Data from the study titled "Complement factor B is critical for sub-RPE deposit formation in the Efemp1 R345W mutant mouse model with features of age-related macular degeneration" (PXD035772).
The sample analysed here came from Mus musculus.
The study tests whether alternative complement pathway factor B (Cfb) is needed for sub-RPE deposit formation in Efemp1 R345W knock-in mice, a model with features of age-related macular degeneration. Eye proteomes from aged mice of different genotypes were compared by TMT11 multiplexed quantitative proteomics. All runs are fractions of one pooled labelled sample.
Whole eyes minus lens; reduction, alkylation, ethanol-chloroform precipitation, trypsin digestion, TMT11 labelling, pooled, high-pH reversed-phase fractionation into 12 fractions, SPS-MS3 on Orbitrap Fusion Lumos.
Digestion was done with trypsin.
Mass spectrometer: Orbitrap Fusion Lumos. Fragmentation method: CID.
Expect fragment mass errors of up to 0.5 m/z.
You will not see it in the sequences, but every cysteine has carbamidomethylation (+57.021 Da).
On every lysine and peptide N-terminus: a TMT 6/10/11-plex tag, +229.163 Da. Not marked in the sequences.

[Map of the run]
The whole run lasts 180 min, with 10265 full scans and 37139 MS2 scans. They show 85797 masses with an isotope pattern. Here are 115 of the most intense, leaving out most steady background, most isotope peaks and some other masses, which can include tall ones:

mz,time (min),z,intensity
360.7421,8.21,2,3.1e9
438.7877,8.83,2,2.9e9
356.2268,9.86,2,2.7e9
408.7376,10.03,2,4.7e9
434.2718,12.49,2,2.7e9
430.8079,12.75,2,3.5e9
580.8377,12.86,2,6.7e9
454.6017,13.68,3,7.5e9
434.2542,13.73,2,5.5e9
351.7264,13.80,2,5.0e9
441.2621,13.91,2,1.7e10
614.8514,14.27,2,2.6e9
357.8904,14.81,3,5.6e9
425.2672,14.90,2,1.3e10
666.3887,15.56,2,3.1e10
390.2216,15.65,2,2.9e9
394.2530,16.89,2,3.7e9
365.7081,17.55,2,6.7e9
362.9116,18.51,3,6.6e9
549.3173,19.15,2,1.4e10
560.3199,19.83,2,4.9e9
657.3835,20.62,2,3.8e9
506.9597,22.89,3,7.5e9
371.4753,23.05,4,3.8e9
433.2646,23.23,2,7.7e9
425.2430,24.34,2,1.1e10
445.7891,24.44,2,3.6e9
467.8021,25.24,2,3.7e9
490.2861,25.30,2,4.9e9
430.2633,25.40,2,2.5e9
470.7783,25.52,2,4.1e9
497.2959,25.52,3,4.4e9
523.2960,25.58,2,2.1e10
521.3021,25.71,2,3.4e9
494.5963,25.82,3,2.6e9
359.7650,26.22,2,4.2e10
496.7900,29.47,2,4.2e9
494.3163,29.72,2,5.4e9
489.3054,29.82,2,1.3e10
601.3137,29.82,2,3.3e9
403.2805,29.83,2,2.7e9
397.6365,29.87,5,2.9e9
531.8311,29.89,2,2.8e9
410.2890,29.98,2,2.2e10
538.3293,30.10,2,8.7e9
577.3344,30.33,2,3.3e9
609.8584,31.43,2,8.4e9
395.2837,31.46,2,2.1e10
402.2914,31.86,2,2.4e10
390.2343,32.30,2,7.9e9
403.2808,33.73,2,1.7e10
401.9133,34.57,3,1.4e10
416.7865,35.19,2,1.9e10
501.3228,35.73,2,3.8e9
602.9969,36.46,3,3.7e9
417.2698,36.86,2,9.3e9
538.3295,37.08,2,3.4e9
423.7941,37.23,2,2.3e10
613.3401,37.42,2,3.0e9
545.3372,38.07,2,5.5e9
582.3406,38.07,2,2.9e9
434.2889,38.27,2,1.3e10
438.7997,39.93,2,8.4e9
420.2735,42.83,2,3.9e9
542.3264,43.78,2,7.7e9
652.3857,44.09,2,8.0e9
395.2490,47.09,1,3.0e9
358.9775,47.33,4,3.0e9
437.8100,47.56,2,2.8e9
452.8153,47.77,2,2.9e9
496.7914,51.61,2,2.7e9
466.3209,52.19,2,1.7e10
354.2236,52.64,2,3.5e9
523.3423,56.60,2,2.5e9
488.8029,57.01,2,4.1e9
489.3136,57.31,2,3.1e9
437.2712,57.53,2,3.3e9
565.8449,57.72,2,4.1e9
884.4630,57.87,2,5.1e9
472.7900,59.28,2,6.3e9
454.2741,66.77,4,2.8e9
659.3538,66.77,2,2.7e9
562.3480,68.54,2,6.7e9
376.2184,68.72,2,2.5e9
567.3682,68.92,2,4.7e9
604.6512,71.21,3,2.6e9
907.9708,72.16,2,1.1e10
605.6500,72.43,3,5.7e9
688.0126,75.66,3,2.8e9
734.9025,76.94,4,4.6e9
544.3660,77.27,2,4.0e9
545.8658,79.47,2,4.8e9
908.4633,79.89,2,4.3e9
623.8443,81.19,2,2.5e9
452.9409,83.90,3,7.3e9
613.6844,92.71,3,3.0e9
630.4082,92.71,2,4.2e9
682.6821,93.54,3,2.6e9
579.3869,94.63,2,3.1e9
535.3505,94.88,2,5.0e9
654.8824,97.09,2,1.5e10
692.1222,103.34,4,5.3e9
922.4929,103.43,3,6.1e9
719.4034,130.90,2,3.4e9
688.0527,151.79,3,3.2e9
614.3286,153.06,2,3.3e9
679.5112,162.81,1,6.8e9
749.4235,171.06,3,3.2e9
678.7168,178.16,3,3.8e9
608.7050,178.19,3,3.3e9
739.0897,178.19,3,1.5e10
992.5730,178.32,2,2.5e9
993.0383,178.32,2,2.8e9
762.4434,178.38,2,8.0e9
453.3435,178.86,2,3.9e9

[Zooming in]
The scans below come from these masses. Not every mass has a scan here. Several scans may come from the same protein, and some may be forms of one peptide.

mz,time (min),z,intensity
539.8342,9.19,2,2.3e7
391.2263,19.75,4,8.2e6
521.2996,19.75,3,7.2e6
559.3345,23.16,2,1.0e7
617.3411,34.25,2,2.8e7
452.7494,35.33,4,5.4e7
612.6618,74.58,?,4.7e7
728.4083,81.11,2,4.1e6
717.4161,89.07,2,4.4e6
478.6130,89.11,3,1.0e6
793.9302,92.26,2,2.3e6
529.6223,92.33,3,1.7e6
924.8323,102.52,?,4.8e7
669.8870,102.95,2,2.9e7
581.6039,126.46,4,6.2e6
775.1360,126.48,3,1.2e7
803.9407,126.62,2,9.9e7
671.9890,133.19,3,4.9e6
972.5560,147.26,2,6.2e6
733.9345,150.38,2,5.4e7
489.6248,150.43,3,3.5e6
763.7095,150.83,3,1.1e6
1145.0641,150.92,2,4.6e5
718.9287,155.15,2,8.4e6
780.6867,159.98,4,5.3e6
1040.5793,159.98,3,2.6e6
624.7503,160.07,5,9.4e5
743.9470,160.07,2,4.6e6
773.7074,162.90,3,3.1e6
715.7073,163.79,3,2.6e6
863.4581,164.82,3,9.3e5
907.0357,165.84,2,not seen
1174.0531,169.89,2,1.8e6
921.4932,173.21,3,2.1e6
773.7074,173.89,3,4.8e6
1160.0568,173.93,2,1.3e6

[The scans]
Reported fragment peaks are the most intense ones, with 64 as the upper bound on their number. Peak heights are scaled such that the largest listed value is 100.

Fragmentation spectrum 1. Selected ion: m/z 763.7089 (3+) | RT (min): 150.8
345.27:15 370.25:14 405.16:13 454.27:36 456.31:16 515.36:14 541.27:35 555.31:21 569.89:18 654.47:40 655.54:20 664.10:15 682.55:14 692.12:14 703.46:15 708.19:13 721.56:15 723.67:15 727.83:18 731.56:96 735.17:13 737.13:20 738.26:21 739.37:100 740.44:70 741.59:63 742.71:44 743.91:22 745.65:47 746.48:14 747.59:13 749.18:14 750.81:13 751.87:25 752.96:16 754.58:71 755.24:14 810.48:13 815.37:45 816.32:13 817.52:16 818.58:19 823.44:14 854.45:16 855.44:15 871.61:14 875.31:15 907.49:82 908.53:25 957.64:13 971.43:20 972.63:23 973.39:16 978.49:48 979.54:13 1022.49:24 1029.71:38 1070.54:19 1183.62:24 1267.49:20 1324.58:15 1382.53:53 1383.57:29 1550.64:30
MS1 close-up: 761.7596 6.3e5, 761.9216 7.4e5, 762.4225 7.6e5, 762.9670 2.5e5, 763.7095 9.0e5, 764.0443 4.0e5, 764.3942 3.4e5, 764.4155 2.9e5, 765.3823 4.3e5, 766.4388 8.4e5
Peptide call: WVNGEYCEDPAPTPVLGR (confidence 99%)
Source protein: Zinc finger protein castor homolog 1 (Casz1, Q9CWL2)
Annotation: 739.37 = y7; 731.56 = b10-H2O(2+); 907.49 = y9; 1382.53 = b9; 978.49 = b6; 815.37 = b5; 1029.71 = b16(2+); 454.27 = y9(2+); 541.27 = y5; 1550.64 = b11; 1383.57 = b9+i; 908.53 = y9+i; 1022.49 = y10; 738.26 = y13(2+); 1267.49 = b8; 569.89 = b7(2+); 875.31 = b13(2+); 345.27 = y3; 370.25 = y7(2+); 515.36 = b2; 810.48 = y8; 979.54 = b6+i; 816.32 = b5+i

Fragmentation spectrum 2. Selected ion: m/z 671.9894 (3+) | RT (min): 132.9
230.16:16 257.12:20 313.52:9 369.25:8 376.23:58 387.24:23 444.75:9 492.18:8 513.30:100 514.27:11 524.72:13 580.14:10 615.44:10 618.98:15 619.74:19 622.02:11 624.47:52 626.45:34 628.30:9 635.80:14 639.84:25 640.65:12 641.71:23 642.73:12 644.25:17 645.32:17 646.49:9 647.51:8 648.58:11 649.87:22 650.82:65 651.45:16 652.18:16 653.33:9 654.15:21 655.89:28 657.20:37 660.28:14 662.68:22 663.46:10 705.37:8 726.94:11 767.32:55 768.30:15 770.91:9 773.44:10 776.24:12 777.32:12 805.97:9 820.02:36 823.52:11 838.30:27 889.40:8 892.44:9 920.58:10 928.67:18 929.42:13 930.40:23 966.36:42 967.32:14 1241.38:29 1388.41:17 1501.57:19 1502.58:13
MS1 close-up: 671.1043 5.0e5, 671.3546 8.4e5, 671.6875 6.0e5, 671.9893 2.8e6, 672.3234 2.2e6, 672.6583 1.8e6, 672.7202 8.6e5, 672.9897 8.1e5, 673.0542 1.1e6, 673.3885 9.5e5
Peptide call: DFCDAQCDFLHK (confidence 99%)
Source protein: Zinc finger protein castor homolog 1 (Casz1, Q9CWL2)
Annotation: 513.30 = y2; 376.23 = y1; 767.32 = b4; 624.47 = y8(2+); 966.36 = b6; 820.02 = b11(2+); 626.45 = y3; 1241.38 = b8; 838.30 = b5; 257.12 = y2(2+); 1501.57 = b10; 1388.41 = b9; 652.18 = b3; 768.30 = b4+i; 967.32 = b6+i; 1502.58 = b10+i; 524.72 = y6(2+); 514.27 = y2+i; 615.44 = y8-H2O(2+); 773.44 = y4; 653.33 = b3+i; 444.75 = y5(2+); 492.18 = b2

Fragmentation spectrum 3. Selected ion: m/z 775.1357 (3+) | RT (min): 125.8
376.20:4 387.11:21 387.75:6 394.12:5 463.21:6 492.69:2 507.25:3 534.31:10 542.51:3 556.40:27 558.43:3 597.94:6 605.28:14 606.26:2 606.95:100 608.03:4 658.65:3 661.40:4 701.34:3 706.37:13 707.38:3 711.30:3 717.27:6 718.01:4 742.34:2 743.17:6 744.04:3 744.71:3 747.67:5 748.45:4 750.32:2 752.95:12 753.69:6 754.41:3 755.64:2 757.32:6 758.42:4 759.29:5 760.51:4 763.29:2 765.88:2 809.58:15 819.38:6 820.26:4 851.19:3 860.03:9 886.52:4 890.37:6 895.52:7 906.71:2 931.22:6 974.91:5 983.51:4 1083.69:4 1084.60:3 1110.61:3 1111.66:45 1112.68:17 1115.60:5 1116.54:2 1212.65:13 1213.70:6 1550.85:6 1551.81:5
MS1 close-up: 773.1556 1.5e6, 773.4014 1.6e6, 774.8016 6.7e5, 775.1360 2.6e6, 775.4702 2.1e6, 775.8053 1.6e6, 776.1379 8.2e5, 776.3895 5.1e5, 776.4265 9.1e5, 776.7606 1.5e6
Peptide call: KADPLQPPQALTAASK (confidence 99%)
Source protein: Laminin subunit alpha-5 (Lama5, Q61001)
Annotation: 606.95 = y10(2+); 1111.66 = b6; 556.40 = b6(2+); 387.11 = b3(2+); 1112.68 = b6+i; 809.58 = b11(2+); 605.28 = y4; 1212.65 = y10; 706.37 = y5; 752.95 = b10(2+); 534.31 = y3; 860.03 = b12(2+) or y15-H2O(2+); 895.52 = b13(2+); 1213.70 = y10+i; 463.21 = y2; 1550.85 = y13; 819.38 = y6; 931.22 = b14(2+); 717.27 = b9(2+); 1115.60 = y9; 1551.81 = y13+i; 376.20 = y1; 983.51 = b5; 820.26 = y6+i; 707.38 = y5+i; 558.43 = y9(2+); 1116.54 = y9+i; 606.26 = y4+i

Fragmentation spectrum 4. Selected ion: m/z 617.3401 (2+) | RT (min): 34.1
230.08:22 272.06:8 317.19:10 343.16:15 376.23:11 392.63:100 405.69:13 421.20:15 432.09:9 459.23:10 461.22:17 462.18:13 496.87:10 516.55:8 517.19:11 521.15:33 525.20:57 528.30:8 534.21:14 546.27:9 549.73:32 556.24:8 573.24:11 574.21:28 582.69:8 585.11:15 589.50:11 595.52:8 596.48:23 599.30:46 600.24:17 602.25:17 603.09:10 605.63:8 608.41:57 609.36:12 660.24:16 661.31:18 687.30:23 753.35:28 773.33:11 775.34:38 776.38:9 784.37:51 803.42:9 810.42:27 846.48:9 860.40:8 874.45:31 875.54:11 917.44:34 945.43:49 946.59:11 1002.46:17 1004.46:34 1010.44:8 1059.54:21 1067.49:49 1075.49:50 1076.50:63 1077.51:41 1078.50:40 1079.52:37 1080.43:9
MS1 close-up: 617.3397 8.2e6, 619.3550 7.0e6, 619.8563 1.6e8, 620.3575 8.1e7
Peptide call: SGSLSNVAGGR (confidence 99%)
Source protein: Caskin-1 (Caskin1, Q6P9K8)
Annotation: 608.41 = precursor-H2O(2+); 945.43 = b8; 775.34 = b6; 917.44 = y10; 874.45 = b7; 574.21 = b4; 230.08 = y5(2+); 1059.54 = b10; 661.31 = b5; 461.22 = b3; 1002.46 = b9; 660.24 = y7; 343.16 = y4-NH3; 573.24 = y6; 875.54 = b7+i; 773.33 = y8; 946.59 = b8+i; 459.23 = y5; 317.19 = b1; 776.38 = b6+i; 846.48 = a7; 546.27 = a4; 556.24 = b4-H2O or y6-NH3; 272.06 = y3-NH3; 860.40 = y9

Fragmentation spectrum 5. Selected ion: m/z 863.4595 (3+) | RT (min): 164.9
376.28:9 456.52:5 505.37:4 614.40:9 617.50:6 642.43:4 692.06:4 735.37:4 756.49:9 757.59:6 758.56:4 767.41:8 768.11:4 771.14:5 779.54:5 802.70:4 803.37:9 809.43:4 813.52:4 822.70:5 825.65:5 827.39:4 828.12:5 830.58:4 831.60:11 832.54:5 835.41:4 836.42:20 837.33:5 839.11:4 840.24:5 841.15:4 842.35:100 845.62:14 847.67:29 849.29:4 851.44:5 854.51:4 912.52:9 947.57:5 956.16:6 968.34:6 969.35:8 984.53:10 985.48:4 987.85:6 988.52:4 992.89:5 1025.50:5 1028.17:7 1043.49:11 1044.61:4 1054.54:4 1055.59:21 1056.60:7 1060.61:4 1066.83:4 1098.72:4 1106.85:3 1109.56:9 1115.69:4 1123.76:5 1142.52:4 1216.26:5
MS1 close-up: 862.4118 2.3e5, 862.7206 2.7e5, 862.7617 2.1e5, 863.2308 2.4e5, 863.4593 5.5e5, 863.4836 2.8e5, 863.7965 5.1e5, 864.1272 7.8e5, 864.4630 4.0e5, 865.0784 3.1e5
Peptide call: IISAPSADAPM[Oxidation]FVMGVNHEK (confidence 75%) / IISAPSADAP[Oxidation]MFVMGVNHEK (confidence 20%)
The fragments leave the site open.
Source protein: Glyceraldehyde-3-phosphate dehydrogenase (Gapdh, P16858)
Annotation, taking the likeliest candidate: 1055.59 = b9; 1043.49 = y7; 984.53 = b8; 376.28 = y1; 803.37 = y12(2+); 912.52 = y6; 614.40 = b4; 756.49 = y4; 767.41 = y11(2+); 1056.60 = b9+i; 1025.50 = y7-H2O; 1123.76 = y19(2+); 505.37 = y2; 642.43 = y3; 1044.61 = y7+i; 985.48 = b8+i

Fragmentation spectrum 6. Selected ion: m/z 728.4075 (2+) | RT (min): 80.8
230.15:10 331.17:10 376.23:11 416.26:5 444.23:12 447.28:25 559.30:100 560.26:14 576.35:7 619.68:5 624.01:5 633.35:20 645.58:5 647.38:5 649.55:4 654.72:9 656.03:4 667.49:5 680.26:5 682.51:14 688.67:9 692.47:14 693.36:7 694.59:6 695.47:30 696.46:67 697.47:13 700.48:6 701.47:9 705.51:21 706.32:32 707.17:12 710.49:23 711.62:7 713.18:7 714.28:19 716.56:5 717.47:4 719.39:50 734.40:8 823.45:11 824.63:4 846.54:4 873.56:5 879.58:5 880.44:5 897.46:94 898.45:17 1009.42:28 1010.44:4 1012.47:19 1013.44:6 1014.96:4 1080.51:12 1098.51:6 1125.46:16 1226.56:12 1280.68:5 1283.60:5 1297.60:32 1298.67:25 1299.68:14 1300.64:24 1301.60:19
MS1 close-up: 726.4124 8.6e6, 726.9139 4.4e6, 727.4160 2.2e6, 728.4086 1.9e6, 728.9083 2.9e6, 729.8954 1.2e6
Peptide call: TLDYTGEAK (confidence 99%)
Source protein: Syntaxin-11 (Stx11, Q9D3G5)
Annotation: 559.30 = b3; 897.46 = y6; 719.39 = precursor-H2O(2+); 1009.42 = b7; 447.28 = y2; 633.35 = y4; 1012.47 = y7; 898.45 = y6+i; 1125.46 = y8; 560.26 = b3+i; 1080.51 = b8; 444.23 = b2; 376.23 = y1; 823.45 = b5; 331.17 = b1; 734.40 = y5; 576.35 = y3; 1013.44 = y7+i; 879.58 = y6-H2O; 416.26 = a2; 1010.44 = b7+i; 824.63 = b5+i

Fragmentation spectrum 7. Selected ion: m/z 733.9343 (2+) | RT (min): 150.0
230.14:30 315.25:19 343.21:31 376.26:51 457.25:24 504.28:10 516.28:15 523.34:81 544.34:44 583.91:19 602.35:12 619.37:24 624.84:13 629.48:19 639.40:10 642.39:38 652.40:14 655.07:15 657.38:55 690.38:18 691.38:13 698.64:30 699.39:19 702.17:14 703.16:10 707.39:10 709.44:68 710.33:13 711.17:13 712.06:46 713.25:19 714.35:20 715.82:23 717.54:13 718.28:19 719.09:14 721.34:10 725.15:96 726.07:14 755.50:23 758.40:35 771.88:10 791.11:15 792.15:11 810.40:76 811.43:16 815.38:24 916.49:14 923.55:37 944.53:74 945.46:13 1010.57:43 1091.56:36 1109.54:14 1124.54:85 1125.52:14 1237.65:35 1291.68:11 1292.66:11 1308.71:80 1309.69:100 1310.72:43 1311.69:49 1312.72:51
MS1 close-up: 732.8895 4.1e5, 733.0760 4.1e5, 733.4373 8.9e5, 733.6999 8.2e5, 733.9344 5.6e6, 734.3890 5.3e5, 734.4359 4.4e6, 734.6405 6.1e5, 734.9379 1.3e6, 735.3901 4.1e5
Peptide call: LNSLTGEFK (confidence 99%)
Source protein: Creatine kinase M-type (Ckm, P07310)
Annotation: 725.15 = precursor-H2O(2+); 1124.54 = y8; 523.34 = y2; 810.40 = y5; 944.53 = b7; 709.44 = y4; 657.38 = b4; 376.26 = y1; 544.34 = b3; 1010.57 = y7; 923.55 = y6; 1091.56 = b8; 758.40 = b5; 343.21 = b1; 457.25 = b2; 815.38 = b6; 315.25 = a1; 811.43 = y5+i; 516.28 = a3; 1125.52 = y8+i; 652.40 = y3; 916.49 = a7; 710.33 = y4+i; 945.46 = b7+i; 639.40 = b4-H2O

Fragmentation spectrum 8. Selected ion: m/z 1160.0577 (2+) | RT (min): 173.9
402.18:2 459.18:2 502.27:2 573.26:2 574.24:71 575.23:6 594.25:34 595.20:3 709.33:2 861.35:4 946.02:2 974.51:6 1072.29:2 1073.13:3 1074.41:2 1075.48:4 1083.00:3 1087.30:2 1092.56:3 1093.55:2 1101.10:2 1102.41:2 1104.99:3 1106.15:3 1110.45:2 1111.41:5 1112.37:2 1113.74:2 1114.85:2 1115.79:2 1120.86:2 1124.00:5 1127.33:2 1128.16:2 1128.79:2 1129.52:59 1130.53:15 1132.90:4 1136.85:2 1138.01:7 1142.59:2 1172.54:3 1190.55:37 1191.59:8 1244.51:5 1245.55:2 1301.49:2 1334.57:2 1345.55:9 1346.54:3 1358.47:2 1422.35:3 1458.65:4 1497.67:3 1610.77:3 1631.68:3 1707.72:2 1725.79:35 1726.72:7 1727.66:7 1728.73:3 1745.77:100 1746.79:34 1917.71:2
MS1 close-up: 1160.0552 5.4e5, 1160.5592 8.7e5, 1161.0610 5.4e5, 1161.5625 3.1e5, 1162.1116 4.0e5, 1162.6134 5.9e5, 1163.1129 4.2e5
Peptide call: ATGDPW[Trp->Kynurenin]LTDGSYLDGSGFAR (confidence 90%)
Source protein: Laminin subunit alpha-5 (Lama5, Q61001)
Annotation: 1745.77 = y16; 574.24 = b4; 1129.52 = y11; 1190.55 = b9; 1725.79 = b14; 1746.79 = y16+i; 594.25 = y6; 1130.53 = y11+i; 1345.55 = y13; 1191.59 = b9+i; 1726.72 = b14+i; 575.23 = b4+i; 974.51 = b7; 1111.41 = y11-H2O; 1244.51 = y12; 861.35 = b6; 1458.65 = y14; 1075.48 = b8; 595.20 = y6+i; 1610.77 = b13; 1172.54 = b9-H2O; 1346.54 = y13+i; 1631.68 = y15-NH3; 1497.67 = b12; 1707.72 = b14-H2O; 1334.57 = b11; 459.18 = b3; 402.18 = b2; 709.33 = y7; 1917.71 = y18; 1245.55 = y12+i

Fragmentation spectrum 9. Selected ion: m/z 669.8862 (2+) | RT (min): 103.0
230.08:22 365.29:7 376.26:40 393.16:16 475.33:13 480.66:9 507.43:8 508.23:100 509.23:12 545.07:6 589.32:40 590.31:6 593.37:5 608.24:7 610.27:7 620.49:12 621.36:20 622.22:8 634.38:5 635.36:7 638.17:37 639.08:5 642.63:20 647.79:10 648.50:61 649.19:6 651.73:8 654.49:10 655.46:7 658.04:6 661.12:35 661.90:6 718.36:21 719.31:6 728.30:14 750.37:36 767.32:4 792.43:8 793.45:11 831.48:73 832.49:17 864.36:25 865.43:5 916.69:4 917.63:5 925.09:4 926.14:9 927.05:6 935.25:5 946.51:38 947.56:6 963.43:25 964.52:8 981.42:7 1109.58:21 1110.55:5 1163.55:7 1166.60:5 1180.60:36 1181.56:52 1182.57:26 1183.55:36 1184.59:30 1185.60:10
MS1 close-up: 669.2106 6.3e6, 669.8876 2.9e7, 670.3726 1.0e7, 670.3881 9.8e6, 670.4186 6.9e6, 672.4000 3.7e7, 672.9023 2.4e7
Peptide call: YDLENVK (confidence 99%)
Source protein: Zinc finger protein castor homolog 1 (Casz1, Q9CWL2)
Annotation: 508.23 = b2; 831.48 = y5; 589.32 = y3; 376.26 = y1; 946.51 = y6; 750.37 = b4; 661.12 = precursor-H2O(2+); 864.36 = b5; 963.43 = b6; 718.36 = y4; 621.36 = b3; 832.49 = y5+i; 393.16 = b1; 475.33 = y2; 509.23 = b2+i; 622.22 = b3+i; 964.52 = b6+i; 365.29 = a1; 947.56 = y6+i; 719.31 = y4+i; 590.31 = y3+i; 593.37 = a3; 865.43 = b5+i

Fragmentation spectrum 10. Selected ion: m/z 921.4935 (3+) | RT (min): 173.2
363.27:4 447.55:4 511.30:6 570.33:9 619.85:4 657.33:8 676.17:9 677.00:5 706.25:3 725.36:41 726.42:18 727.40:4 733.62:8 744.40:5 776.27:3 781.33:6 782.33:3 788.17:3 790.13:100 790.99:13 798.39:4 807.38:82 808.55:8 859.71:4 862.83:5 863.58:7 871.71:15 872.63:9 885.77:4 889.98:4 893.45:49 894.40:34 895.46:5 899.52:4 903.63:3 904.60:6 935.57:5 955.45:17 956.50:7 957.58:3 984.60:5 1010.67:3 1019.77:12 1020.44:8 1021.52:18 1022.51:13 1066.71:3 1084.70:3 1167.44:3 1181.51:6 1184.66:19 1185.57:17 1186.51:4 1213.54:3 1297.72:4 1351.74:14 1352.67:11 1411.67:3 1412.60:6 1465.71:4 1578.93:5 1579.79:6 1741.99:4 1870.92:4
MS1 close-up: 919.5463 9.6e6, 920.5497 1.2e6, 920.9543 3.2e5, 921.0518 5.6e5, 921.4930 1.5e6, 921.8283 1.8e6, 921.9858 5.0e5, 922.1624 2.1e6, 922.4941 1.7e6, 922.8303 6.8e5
Peptide call: NLLSSPNPEGINIYQPAPPTGPTR (confidence 90%)
Source protein: F-box only protein 50 (Nccrp1, G3X9C2)
Annotation: 790.13 = b13(2+); 893.45 = y9; 725.36 = y7; 894.40 = y9+i; 1184.66 = y11; 1021.52 = y10; 955.45 = b7; 1185.57 = y11+i; 871.71 = b14(2+); 1351.74 = b11; 1022.51 = y10+i; 1019.77 = b17(2+); 1352.67 = b11+i; 570.33 = b3; 657.33 = b4; 956.50 = b7+i; 511.30 = y10(2+); 904.60 = y17(2+); 1181.51 = b9; 1579.79 = b13+i; 935.57 = b15(2+); 744.40 = b5; 1578.93 = b13; 363.27 = y7(2+); 1741.99 = b14; 1297.72 = y12; 1465.71 = b12; 706.25 = y13(2+); 1411.67 = y13

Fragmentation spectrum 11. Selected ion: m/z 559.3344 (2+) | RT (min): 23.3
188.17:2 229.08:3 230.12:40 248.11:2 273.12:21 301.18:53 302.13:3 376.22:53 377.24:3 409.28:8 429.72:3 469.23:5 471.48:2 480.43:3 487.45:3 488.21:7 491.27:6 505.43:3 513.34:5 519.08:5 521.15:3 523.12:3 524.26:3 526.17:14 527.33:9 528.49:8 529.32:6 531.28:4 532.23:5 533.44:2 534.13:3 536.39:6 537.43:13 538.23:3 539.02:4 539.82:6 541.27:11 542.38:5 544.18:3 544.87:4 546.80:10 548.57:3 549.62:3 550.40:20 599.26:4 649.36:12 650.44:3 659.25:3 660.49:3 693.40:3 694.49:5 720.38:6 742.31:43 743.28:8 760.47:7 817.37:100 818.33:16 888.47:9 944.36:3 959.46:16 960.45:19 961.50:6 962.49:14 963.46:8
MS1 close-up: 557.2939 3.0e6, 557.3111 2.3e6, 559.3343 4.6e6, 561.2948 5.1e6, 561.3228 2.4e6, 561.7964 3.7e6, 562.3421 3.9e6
Peptide call: APAGTDK (confidence 98%)
Source protein: Caskin-1 (Caskin1, Q6P9K8)
Annotation: 817.37 = y6; 376.22 = y1; 301.18 = b1; 742.31 = b6; 273.12 = a1; 550.40 = precursor-H2O(2+); 818.33 = y6+i; 526.17 = b4; 649.36 = y4; 409.28 = y6(2+); 743.28 = b6+i; 720.38 = y5; 491.27 = y2; 469.23 = b3; 377.24 = y1+i; 650.44 = y4+i

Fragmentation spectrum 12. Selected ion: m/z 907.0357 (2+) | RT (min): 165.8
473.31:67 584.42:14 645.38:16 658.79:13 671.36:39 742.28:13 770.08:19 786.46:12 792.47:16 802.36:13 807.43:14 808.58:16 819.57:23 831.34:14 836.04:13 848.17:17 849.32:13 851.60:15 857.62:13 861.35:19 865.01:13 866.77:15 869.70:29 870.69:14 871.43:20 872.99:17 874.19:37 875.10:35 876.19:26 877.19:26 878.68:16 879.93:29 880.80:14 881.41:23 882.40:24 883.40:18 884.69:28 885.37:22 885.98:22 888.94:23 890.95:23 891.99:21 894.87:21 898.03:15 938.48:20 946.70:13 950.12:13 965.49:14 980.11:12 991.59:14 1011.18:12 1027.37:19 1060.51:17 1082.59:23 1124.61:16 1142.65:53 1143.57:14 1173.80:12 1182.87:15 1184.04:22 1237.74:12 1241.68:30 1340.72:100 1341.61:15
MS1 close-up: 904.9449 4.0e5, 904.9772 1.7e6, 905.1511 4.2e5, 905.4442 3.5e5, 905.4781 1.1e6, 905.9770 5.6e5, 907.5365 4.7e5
Peptide call: LLQSPCVDVVPK (confidence 99%)
Source protein: Sodium-coupled neutral amino acid transporter 7 (Slc38a7, Q8BWH0)
Annotation: 1340.72 = b10; 473.31 = y2; 1142.65 = y8; 671.36 = y4 or b4; 1241.68 = b9; 885.37 = y6; 1124.61 = b8-H2O or y8-H2O; 1341.61 = b10+i; 898.03 = precursor-H2O(2+); 1143.57 = y8+i; 584.42 = b3; 786.46 = y5

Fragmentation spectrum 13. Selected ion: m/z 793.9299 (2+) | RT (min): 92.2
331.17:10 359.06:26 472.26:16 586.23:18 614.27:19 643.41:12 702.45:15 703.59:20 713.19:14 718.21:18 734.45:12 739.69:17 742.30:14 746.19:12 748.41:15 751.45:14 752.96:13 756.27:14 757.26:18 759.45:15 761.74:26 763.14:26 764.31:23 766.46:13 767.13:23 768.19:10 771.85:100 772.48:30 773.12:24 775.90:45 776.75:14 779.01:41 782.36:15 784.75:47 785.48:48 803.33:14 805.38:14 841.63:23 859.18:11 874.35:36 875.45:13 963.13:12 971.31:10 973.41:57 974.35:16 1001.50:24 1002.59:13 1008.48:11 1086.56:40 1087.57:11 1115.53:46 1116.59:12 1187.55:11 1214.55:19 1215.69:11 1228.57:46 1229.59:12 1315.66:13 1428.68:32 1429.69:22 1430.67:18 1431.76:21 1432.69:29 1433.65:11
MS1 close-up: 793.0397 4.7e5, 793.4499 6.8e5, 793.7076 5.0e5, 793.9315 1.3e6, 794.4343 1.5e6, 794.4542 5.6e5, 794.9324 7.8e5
Peptide call: ELNCGAVIQTPR (confidence 99%)
Source protein: CD5 antigen-like (Cd5l, Q9QWK4)
Annotation: 973.41 = b7; 784.75 = precursor-H2O(2+); 1115.53 = y10; 1228.57 = y11; 1086.56 = b8; 874.35 = b6; 359.06 = b1; 1001.50 = y9; 614.27 = y5; 1214.55 = b9; 586.23 = b3; 472.26 = b2; 974.35 = b7+i; 803.33 = b5; 1315.66 = b10; 1002.59 = y9+i; 875.45 = b6+i; 1229.59 = y11+i; 746.19 = b4; 1116.59 = y10+i; 1215.69 = b9+i; 1087.57 = b8+i; 331.17 = a1

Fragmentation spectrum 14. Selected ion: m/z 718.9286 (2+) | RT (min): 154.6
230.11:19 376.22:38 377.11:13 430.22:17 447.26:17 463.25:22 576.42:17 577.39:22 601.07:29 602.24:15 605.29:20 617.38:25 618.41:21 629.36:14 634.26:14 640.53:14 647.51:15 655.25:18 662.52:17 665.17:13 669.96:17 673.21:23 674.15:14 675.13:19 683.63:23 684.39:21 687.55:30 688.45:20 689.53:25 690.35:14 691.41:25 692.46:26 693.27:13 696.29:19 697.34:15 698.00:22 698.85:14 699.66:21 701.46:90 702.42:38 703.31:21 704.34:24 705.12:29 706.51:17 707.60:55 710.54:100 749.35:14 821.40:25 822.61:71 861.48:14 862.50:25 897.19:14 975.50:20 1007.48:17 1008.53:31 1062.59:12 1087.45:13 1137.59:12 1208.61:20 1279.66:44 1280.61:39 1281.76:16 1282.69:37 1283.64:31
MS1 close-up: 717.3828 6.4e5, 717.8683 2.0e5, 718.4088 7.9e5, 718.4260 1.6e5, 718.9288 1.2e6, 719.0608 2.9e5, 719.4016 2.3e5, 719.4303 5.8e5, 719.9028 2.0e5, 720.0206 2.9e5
Peptide call: AEGFNLLSK (confidence 90%)
Source protein: Putative nucleotidyltransferase MAB21L1 (Mab21l1, O70299) (or a close relative)
Annotation: 376.22 = y1; 689.53 = y4; 463.25 = y2; 430.22 = b2; 1007.48 = y7; 576.42 = y3; 634.26 = b4; 861.48 = b6; 690.35 = y4+i; 377.11 = y1+i

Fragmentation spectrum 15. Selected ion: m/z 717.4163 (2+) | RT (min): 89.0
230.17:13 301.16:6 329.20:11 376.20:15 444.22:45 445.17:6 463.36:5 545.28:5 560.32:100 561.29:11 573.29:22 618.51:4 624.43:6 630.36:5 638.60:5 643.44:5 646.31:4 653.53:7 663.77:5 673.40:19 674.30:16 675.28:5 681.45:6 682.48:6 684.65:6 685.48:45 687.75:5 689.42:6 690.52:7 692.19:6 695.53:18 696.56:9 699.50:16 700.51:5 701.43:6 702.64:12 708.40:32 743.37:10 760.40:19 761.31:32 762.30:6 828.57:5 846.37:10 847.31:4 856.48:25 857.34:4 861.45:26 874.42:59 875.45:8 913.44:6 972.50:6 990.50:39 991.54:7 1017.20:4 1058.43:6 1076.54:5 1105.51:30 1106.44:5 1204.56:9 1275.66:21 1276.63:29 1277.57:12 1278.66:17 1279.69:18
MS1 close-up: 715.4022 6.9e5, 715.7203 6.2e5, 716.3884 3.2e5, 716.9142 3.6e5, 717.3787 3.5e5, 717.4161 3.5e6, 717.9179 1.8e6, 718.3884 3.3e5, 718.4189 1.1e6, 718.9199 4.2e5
Peptide call: VDETSLPSK (confidence 99%)
Source protein: Membrane-associated guanylate kinase, WW and PDZ domain-containing protein 3 (Magi3, Q9EQJ9)
Annotation: 560.32 = y3; 874.42 = b6; 444.22 = b2; 990.50 = y7; 708.40 = precursor-H2O(2+); 761.31 = b5; 1105.51 = y8; 861.45 = y6; 856.48 = b6-H2O; 573.29 = b3; 673.40 = y4; 760.40 = y5; 376.20 = y1; 329.20 = b1; 561.29 = y3+i; 743.37 = b5-H2O or y5-NH3; 875.45 = b6+i; 991.54 = y7+i; 972.50 = y7-H2O; 301.16 = a1; 1058.43 = b8; 762.30 = b5+i; 545.28 = a3; 1106.44 = y8+i; 463.36 = y2; 646.31 = a4; 857.34 = b6-H2O+i

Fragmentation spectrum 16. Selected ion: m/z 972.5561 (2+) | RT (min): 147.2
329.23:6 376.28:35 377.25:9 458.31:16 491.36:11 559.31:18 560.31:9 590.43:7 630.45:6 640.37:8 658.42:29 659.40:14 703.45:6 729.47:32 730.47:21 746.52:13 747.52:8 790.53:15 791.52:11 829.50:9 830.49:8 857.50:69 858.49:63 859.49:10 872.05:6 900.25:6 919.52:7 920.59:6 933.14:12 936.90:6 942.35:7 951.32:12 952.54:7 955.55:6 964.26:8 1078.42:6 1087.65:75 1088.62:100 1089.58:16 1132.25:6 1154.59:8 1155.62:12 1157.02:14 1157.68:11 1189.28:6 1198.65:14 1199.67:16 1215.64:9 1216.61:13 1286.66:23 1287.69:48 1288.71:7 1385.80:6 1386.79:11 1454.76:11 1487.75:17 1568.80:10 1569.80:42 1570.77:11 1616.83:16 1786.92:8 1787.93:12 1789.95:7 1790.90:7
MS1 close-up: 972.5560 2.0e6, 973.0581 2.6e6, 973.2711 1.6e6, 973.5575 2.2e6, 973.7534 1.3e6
Peptide call: VETVAQPAESLVDK (confidence 99%)
Source protein: MKIAA3013 protein (Scaf11, Q6ZPE9)
Annotation: 1087.65 = y8; 857.50 = b6; 376.28 = y1; 729.47 = b5; 658.42 = b4; 1286.66 = y10; 559.31 = b3; 458.31 = b2; 790.53 = y5; 659.40 = b4+i; 1198.65 = y9-NH3; 491.36 = y2; 1568.80 = b13; 1215.64 = y9; 829.50 = a6; 560.31 = b3+i; 377.25 = y1+i; 640.37 = b4-H2O; 1154.59 = b9; 590.43 = y3; 919.52 = y6; 630.45 = a4; 329.23 = b1; 703.45 = y4; 1385.80 = y11

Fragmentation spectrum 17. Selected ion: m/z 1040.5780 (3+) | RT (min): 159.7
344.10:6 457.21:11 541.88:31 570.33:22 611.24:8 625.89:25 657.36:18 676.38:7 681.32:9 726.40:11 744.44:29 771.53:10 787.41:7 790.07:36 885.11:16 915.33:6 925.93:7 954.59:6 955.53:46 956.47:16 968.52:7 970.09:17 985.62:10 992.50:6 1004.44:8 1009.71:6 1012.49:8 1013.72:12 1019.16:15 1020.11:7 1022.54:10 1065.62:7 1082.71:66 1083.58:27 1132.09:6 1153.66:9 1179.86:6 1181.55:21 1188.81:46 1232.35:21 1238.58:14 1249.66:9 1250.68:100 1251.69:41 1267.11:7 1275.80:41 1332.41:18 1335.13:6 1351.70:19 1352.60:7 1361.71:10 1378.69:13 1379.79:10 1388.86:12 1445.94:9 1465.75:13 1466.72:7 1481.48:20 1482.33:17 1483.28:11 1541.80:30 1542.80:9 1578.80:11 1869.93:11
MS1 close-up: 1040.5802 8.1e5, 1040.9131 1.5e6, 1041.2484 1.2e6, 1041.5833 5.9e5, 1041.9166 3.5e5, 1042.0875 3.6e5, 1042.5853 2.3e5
Relative to scan 10, the neutral mass is about 357.25 Da heavier. The peaks in common include scan 10's b4, b5, b7, b9, b11, b12, b13 and b13(2+). Moved by the same mass, divided by the ion's charge: scan 10's y7 to 1082.71 (y8 here), y7(2+) to 541.88 (y8(2+) here), y9 to 1250.68 (y10 here), y10 to 1378.69 (y11 here), y11 to 1541.80 (y12 here).
Peptide call: NLLSSPNPEGINIYQPAPPTGPTRK (confidence 99%)
Source protein: F-box only protein 50 (Nccrp1, G3X9C2)
Annotation: 1250.68 = y10; 1082.71 = y8; 1188.81 = y20(2+); 955.53 = b7; 1275.80 = y22(2+); 1251.69 = y10+i; 790.07 = b13(2+); 541.88 = y8(2+); 1541.80 = y12; 744.44 = b5; 1083.58 = y8+i; 625.89 = y10(2+); 570.33 = b3; 1232.35 = y21(2+); 1181.55 = b9; 1351.70 = b11; 657.36 = b4; 1332.41 = y23(2+); 970.09 = y16(2+); 956.47 = b7+i; 885.11 = y14(2+); 1238.58 = b10; 1465.75 = b12; 1378.69 = y11; 1388.86 = y24(2+); 457.21 = b2; 1869.93 = b15; 1578.80 = b13; 726.40 = b5-H2O; 1361.71 = y11-NH3; 771.53 = y12(2+); 1379.79 = y11+i; 985.62 = y7; 1542.80 = y12+i; 1153.66 = y9; 968.52 = y7-NH3; 676.38 = b11(2+); 1352.60 = b11+i; 787.41 = y5; 1065.62 = y8-NH3; 1466.72 = b12+i; 344.10 = b1

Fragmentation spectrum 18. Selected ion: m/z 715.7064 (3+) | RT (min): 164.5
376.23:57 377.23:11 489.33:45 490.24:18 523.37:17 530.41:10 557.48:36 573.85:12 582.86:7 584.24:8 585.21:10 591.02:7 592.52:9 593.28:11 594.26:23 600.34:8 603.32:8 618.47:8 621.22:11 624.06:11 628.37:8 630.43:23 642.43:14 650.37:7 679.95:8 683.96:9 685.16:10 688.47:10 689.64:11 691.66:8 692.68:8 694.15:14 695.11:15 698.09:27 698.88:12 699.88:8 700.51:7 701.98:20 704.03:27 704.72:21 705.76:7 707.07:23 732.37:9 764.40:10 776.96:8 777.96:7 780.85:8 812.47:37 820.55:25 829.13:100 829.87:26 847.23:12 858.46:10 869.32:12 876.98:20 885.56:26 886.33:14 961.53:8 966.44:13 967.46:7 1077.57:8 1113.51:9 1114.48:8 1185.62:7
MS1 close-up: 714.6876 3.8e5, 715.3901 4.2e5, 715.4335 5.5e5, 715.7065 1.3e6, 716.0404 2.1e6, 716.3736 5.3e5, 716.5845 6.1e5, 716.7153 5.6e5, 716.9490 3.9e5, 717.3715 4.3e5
Peptide call: IM[Oxidation]ASFGNFANDNEIK (confidence 99%)
Source protein: Huntingtin (Htt, P42859)
Annotation: 829.13 = b13(2+); 376.23 = y1; 489.33 = y2; 557.48 = b8(2+); 885.56 = b14(2+); 966.44 = b7; 593.28 = b9(2+); 377.23 = y1+i; 764.40 = b12(2+); 1113.51 = b8; 732.37 = y4; 618.47 = y3; 600.34 = y3-H2O; 961.53 = y6; 967.46 = b7+i

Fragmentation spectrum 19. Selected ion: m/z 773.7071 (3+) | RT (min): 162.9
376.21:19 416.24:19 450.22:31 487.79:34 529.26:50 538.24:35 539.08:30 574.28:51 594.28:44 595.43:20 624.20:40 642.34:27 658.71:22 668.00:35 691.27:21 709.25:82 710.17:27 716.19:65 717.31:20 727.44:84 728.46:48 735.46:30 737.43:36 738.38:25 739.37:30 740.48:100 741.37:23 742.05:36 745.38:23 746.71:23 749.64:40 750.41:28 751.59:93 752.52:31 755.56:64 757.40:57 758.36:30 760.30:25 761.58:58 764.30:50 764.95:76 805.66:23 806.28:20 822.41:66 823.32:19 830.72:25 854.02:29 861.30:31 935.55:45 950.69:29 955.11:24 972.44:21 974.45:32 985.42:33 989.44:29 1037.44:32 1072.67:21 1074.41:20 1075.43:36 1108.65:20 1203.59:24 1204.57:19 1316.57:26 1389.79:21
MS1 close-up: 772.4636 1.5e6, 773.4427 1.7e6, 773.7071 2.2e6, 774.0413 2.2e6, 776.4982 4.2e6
Same neutral mass as scan 8, in a different charge state, but 11 min earlier. The peaks in common include scan 8's b4, b6, b7, b8, y6 and y7.
Peptide call: ATGDPW[Trp->Kynurenin]LTDGSYLDGSGFAR (confidence 85%)
Source protein: Laminin subunit alpha-5 (Lama5, Q61001)
Annotation: 740.48 = b12-H2O(2+); 709.25 = y7; 822.41 = y8; 574.28 = b4; 935.55 = b16(2+); 594.28 = y6; 749.64 = b12(2+); 624.20 = b10(2+); 1075.43 = b8; 668.00 = b11(2+); 985.42 = y9; 974.45 = b7; 1037.44 = b18(2+); 450.22 = y4; 861.30 = b6; 710.17 = y7+i; 1316.57 = b11-H2O; 955.11 = b17-H2O(2+); 691.27 = y7-H2O; 806.28 = b13(2+); 595.43 = y6+i; 823.32 = y8+i; 376.21 = y3-NH3

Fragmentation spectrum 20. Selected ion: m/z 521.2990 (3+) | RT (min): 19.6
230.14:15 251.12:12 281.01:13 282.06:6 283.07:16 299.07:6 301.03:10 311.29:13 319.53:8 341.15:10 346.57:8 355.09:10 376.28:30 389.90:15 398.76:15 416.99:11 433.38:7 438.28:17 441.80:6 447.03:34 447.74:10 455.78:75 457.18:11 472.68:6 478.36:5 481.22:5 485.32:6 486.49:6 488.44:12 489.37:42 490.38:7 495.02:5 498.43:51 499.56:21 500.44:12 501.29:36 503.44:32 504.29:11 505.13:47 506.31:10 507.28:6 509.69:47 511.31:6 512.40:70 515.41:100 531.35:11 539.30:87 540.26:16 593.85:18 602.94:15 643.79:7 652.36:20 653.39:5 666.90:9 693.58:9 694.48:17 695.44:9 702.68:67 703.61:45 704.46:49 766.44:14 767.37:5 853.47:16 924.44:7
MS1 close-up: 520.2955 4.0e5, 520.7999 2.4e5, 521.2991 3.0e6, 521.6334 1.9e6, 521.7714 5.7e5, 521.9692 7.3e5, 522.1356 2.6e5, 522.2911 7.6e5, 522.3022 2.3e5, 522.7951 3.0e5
Peptide call: RDHASNIYK (confidence 99%)
Source protein: CD151 antigen (Cd151, O35566)
Annotation: 515.41 = precursor-H2O(3+); 539.30 = y2; 455.78 = b6(2+); 512.40 = b7(2+); 501.29 = b2; 503.44 = b7-H2O(2+); 376.28 = y1; 652.36 = y3; 593.85 = b8(2+); 540.26 = y2+i; 853.47 = y5; 398.76 = b5(2+); 766.44 = y4; 251.12 = b2(2+); 531.35 = y7(2+); 355.09 = b4(2+); 924.44 = y6; 653.39 = y3+i; 767.37 = y4+i

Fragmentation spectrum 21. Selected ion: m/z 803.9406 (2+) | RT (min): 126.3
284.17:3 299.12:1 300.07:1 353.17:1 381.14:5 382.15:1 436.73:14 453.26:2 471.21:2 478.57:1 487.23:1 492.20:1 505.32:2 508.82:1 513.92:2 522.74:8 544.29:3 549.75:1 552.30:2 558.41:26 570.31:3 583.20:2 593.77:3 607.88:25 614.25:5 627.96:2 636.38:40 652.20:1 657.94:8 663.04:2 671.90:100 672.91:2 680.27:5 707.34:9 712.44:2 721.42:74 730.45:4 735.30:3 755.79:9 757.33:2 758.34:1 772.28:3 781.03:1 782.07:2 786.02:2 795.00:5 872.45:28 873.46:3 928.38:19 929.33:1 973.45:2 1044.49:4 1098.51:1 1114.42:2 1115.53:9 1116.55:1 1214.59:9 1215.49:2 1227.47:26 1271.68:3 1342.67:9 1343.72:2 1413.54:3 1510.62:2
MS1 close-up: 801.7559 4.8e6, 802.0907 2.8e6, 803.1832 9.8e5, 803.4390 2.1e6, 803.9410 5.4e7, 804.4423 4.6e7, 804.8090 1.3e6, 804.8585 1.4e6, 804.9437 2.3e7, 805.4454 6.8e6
Peptide call: RGTGGVDTAAVGAVF (confidence 99%)
Source protein: Creatine kinase M-type (Ckm, P07310)
Annotation: 671.90 = b13(2+); 721.42 = b14(2+); 636.38 = b12(2+); 872.45 = b7; 558.41 = b10(2+); 607.88 = b11(2+); 436.73 = b7(2+); 1115.53 = b10; 1214.59 = b11; 1342.67 = b13; 522.74 = b9(2+); 795.00 = precursor-H2O(2+); 1044.49 = b9; 735.30 = y8; 873.46 = b7+i; 544.29 = b3; 1271.68 = b12; 757.33 = b6; 1343.72 = b13+i; 1215.49 = b11+i; 973.45 = b8; 1116.55 = b10+i; 492.20 = y5; 758.34 = b6+i

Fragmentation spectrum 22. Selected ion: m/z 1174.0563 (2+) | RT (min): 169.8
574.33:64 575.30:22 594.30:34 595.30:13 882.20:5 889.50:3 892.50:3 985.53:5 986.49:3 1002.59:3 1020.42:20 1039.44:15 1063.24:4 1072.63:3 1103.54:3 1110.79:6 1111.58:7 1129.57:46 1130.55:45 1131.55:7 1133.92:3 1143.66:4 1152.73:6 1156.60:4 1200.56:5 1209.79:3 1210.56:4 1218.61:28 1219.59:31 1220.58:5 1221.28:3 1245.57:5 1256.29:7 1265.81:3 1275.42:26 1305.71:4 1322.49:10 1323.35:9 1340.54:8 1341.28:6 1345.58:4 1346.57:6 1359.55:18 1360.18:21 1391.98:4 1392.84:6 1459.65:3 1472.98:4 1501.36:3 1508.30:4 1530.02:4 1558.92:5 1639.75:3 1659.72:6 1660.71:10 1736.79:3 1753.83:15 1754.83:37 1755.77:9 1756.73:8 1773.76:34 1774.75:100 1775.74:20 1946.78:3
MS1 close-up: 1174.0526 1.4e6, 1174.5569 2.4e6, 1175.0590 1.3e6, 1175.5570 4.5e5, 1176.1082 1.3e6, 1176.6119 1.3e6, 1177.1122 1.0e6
Peptide call: ATGDPW[Dioxidation]LTDGSYLDGSGFAR (confidence 40%)
Source protein: Laminin subunit alpha-5 (Lama5, Q61001), if the peptide is right
Annotation: 574.33 = b4; 1129.57 = y11; 594.30 = y6; 1773.76 = y16; 1218.61 = b9; 575.30 = b4+i; 1753.83 = b14; 595.30 = y6+i; 1111.58 = y11-H2O; 1659.72 = y15-NH3; 985.53 = y9; 1200.56 = b9-H2O; 1345.58 = y13; 1072.63 = y10; 986.49 = y9+i; 1002.59 = b7; 1103.54 = b8; 889.50 = b6; 1736.79 = b14-NH3

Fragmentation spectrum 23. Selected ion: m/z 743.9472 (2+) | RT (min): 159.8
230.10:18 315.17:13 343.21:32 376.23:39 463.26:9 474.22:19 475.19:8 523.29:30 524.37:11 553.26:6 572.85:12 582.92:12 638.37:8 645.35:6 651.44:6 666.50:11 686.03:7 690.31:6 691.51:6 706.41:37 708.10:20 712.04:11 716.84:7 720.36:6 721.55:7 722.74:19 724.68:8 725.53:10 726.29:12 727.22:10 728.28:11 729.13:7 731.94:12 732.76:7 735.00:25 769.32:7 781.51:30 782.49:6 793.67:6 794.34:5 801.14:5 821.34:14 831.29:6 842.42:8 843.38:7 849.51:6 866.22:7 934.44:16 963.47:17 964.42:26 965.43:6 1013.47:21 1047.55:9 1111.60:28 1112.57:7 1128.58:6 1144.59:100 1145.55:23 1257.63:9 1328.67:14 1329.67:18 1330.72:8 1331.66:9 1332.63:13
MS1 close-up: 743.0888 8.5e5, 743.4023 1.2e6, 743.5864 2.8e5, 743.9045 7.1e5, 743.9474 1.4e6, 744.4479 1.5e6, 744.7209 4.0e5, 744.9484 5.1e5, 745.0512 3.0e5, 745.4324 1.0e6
Peptide call: LPLLDTNDK (confidence 99%)
Source protein: Maestro heat-like repeat-containing protein family member 1 (Mroh1, E0CZ22)
Annotation: 1144.59 = y8; 376.23 = y1; 706.41 = y4; 343.21 = b1; 781.51 = b5; 1111.60 = b8; 735.00 = precursor-H2O(2+); 1145.55 = y8+i; 474.22 = y2-NH3; 934.44 = y6; 821.34 = y5; 315.17 = a1; 572.85 = y8(2+); 666.50 = b4; 1047.55 = y7; 475.19 = y2-NH3+i; 1112.57 = b8+i; 553.26 = b3; 782.49 = b5+i

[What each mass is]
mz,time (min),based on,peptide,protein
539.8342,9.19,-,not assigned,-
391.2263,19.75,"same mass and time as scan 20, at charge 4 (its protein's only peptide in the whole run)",RDHASNIYK,Cd151 (rests on one peptide)
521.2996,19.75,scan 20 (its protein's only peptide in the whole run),RDHASNIYK,Cd151 (rests on one peptide)
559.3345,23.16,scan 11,APAGTDK,Caskin1
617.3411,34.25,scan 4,SGSLSNVAGGR,Caskin1
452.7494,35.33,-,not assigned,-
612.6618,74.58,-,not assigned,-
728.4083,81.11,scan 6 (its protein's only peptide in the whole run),TLDYTGEAK,Stx11 (rests on one peptide)
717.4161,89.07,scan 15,VDETSLPSK,Magi3
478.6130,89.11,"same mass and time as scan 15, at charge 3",VDETSLPSK,Magi3
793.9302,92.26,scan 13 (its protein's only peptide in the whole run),ELNCGAVIQTPR,Cd5l (rests on one peptide)
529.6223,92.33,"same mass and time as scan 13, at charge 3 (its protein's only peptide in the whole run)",ELNCGAVIQTPR,Cd5l (rests on one peptide)
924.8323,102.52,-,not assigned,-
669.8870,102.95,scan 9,YDLENVK,Casz1
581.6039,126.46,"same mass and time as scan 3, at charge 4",KADPLQPPQALTAASK,Lama5
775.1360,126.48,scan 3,KADPLQPPQALTAASK,Lama5
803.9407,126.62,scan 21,RGTGGVDTAAVGAVF,Ckm
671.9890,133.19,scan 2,DFCDAQCDFLHK,Casz1
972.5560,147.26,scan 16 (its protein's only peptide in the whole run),VETVAQPAESLVDK,Scaf11 (rests on one peptide)
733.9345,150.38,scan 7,LNSLTGEFK,Ckm
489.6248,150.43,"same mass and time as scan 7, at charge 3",LNSLTGEFK,Ckm
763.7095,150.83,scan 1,WVNGEYCEDPAPTPVLGR,Casz1
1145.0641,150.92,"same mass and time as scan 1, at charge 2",WVNGEYCEDPAPTPVLGR,Casz1
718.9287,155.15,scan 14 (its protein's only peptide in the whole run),AEGFNLLSK,Mab21l1 (or a close relative) (rests on one peptide)
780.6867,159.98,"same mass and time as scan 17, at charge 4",NLLSSPNPEGINIYQPAPPTGPTRK,Nccrp1
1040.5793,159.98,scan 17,NLLSSPNPEGINIYQPAPPTGPTRK,Nccrp1
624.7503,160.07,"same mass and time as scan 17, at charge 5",NLLSSPNPEGINIYQPAPPTGPTRK,Nccrp1
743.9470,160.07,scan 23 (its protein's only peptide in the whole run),LPLLDTNDK,Mroh1 (rests on one peptide)
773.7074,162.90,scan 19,ATGDPW[Trp->Kynurenin]LTDGSYLDGSGFAR,Lama5
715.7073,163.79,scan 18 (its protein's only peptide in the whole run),IM[Oxidation]ASFGNFANDNEIK,Htt (rests on one peptide)
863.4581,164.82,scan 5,IISAPSADAPM[Oxidation]FVMGVNHEK (site uncertain),Gapdh
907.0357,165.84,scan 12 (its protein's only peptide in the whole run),LLQSPCVDVVPK,Slc38a7 (rests on one peptide)
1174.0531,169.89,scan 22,ATGDPW[Dioxidation]LTDGSYLDGSGFAR (only a guess),"Lama5, if the peptide is right"
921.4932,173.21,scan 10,NLLSSPNPEGINIYQPAPPTGPTR,Nccrp1
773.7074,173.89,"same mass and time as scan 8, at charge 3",ATGDPW[Trp->Kynurenin]LTDGSYLDGSGFAR,Lama5
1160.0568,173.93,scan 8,ATGDPW[Trp->Kynurenin]LTDGSYLDGSGFAR,Lama5

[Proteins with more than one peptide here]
- Scans 1, 2 and 9: 3 peptides of Zinc finger protein castor homolog 1 (Casz1, Q9CWL2). These scans cover residues 91-108, 338-344 and 1017-1028 of its 1761 residues.
- Scans 3, 8 and 19: 2 peptides of Laminin subunit alpha-5 (Lama5, Q61001). These scans cover residues 2938-2957 and 3014-3029 of its 3718 residues. Scan 22 may belong here too.
- Scans 4 and 11: 2 peptides of Caskin-1 (Caskin1, Q6P9K8). These scans cover residues 388-398 and 924-930 of its 1431 residues.
- Scans 7 and 21: 2 peptides of Creatine kinase M-type (Ckm, P07310). These scans cover residues 162-170 and 320-334 of its 381 residues.
- Scans 10 and 17: 2 peptides of F-box only protein 50 (Nccrp1, G3X9C2). These scans cover residues 95-119 of its 266 residues.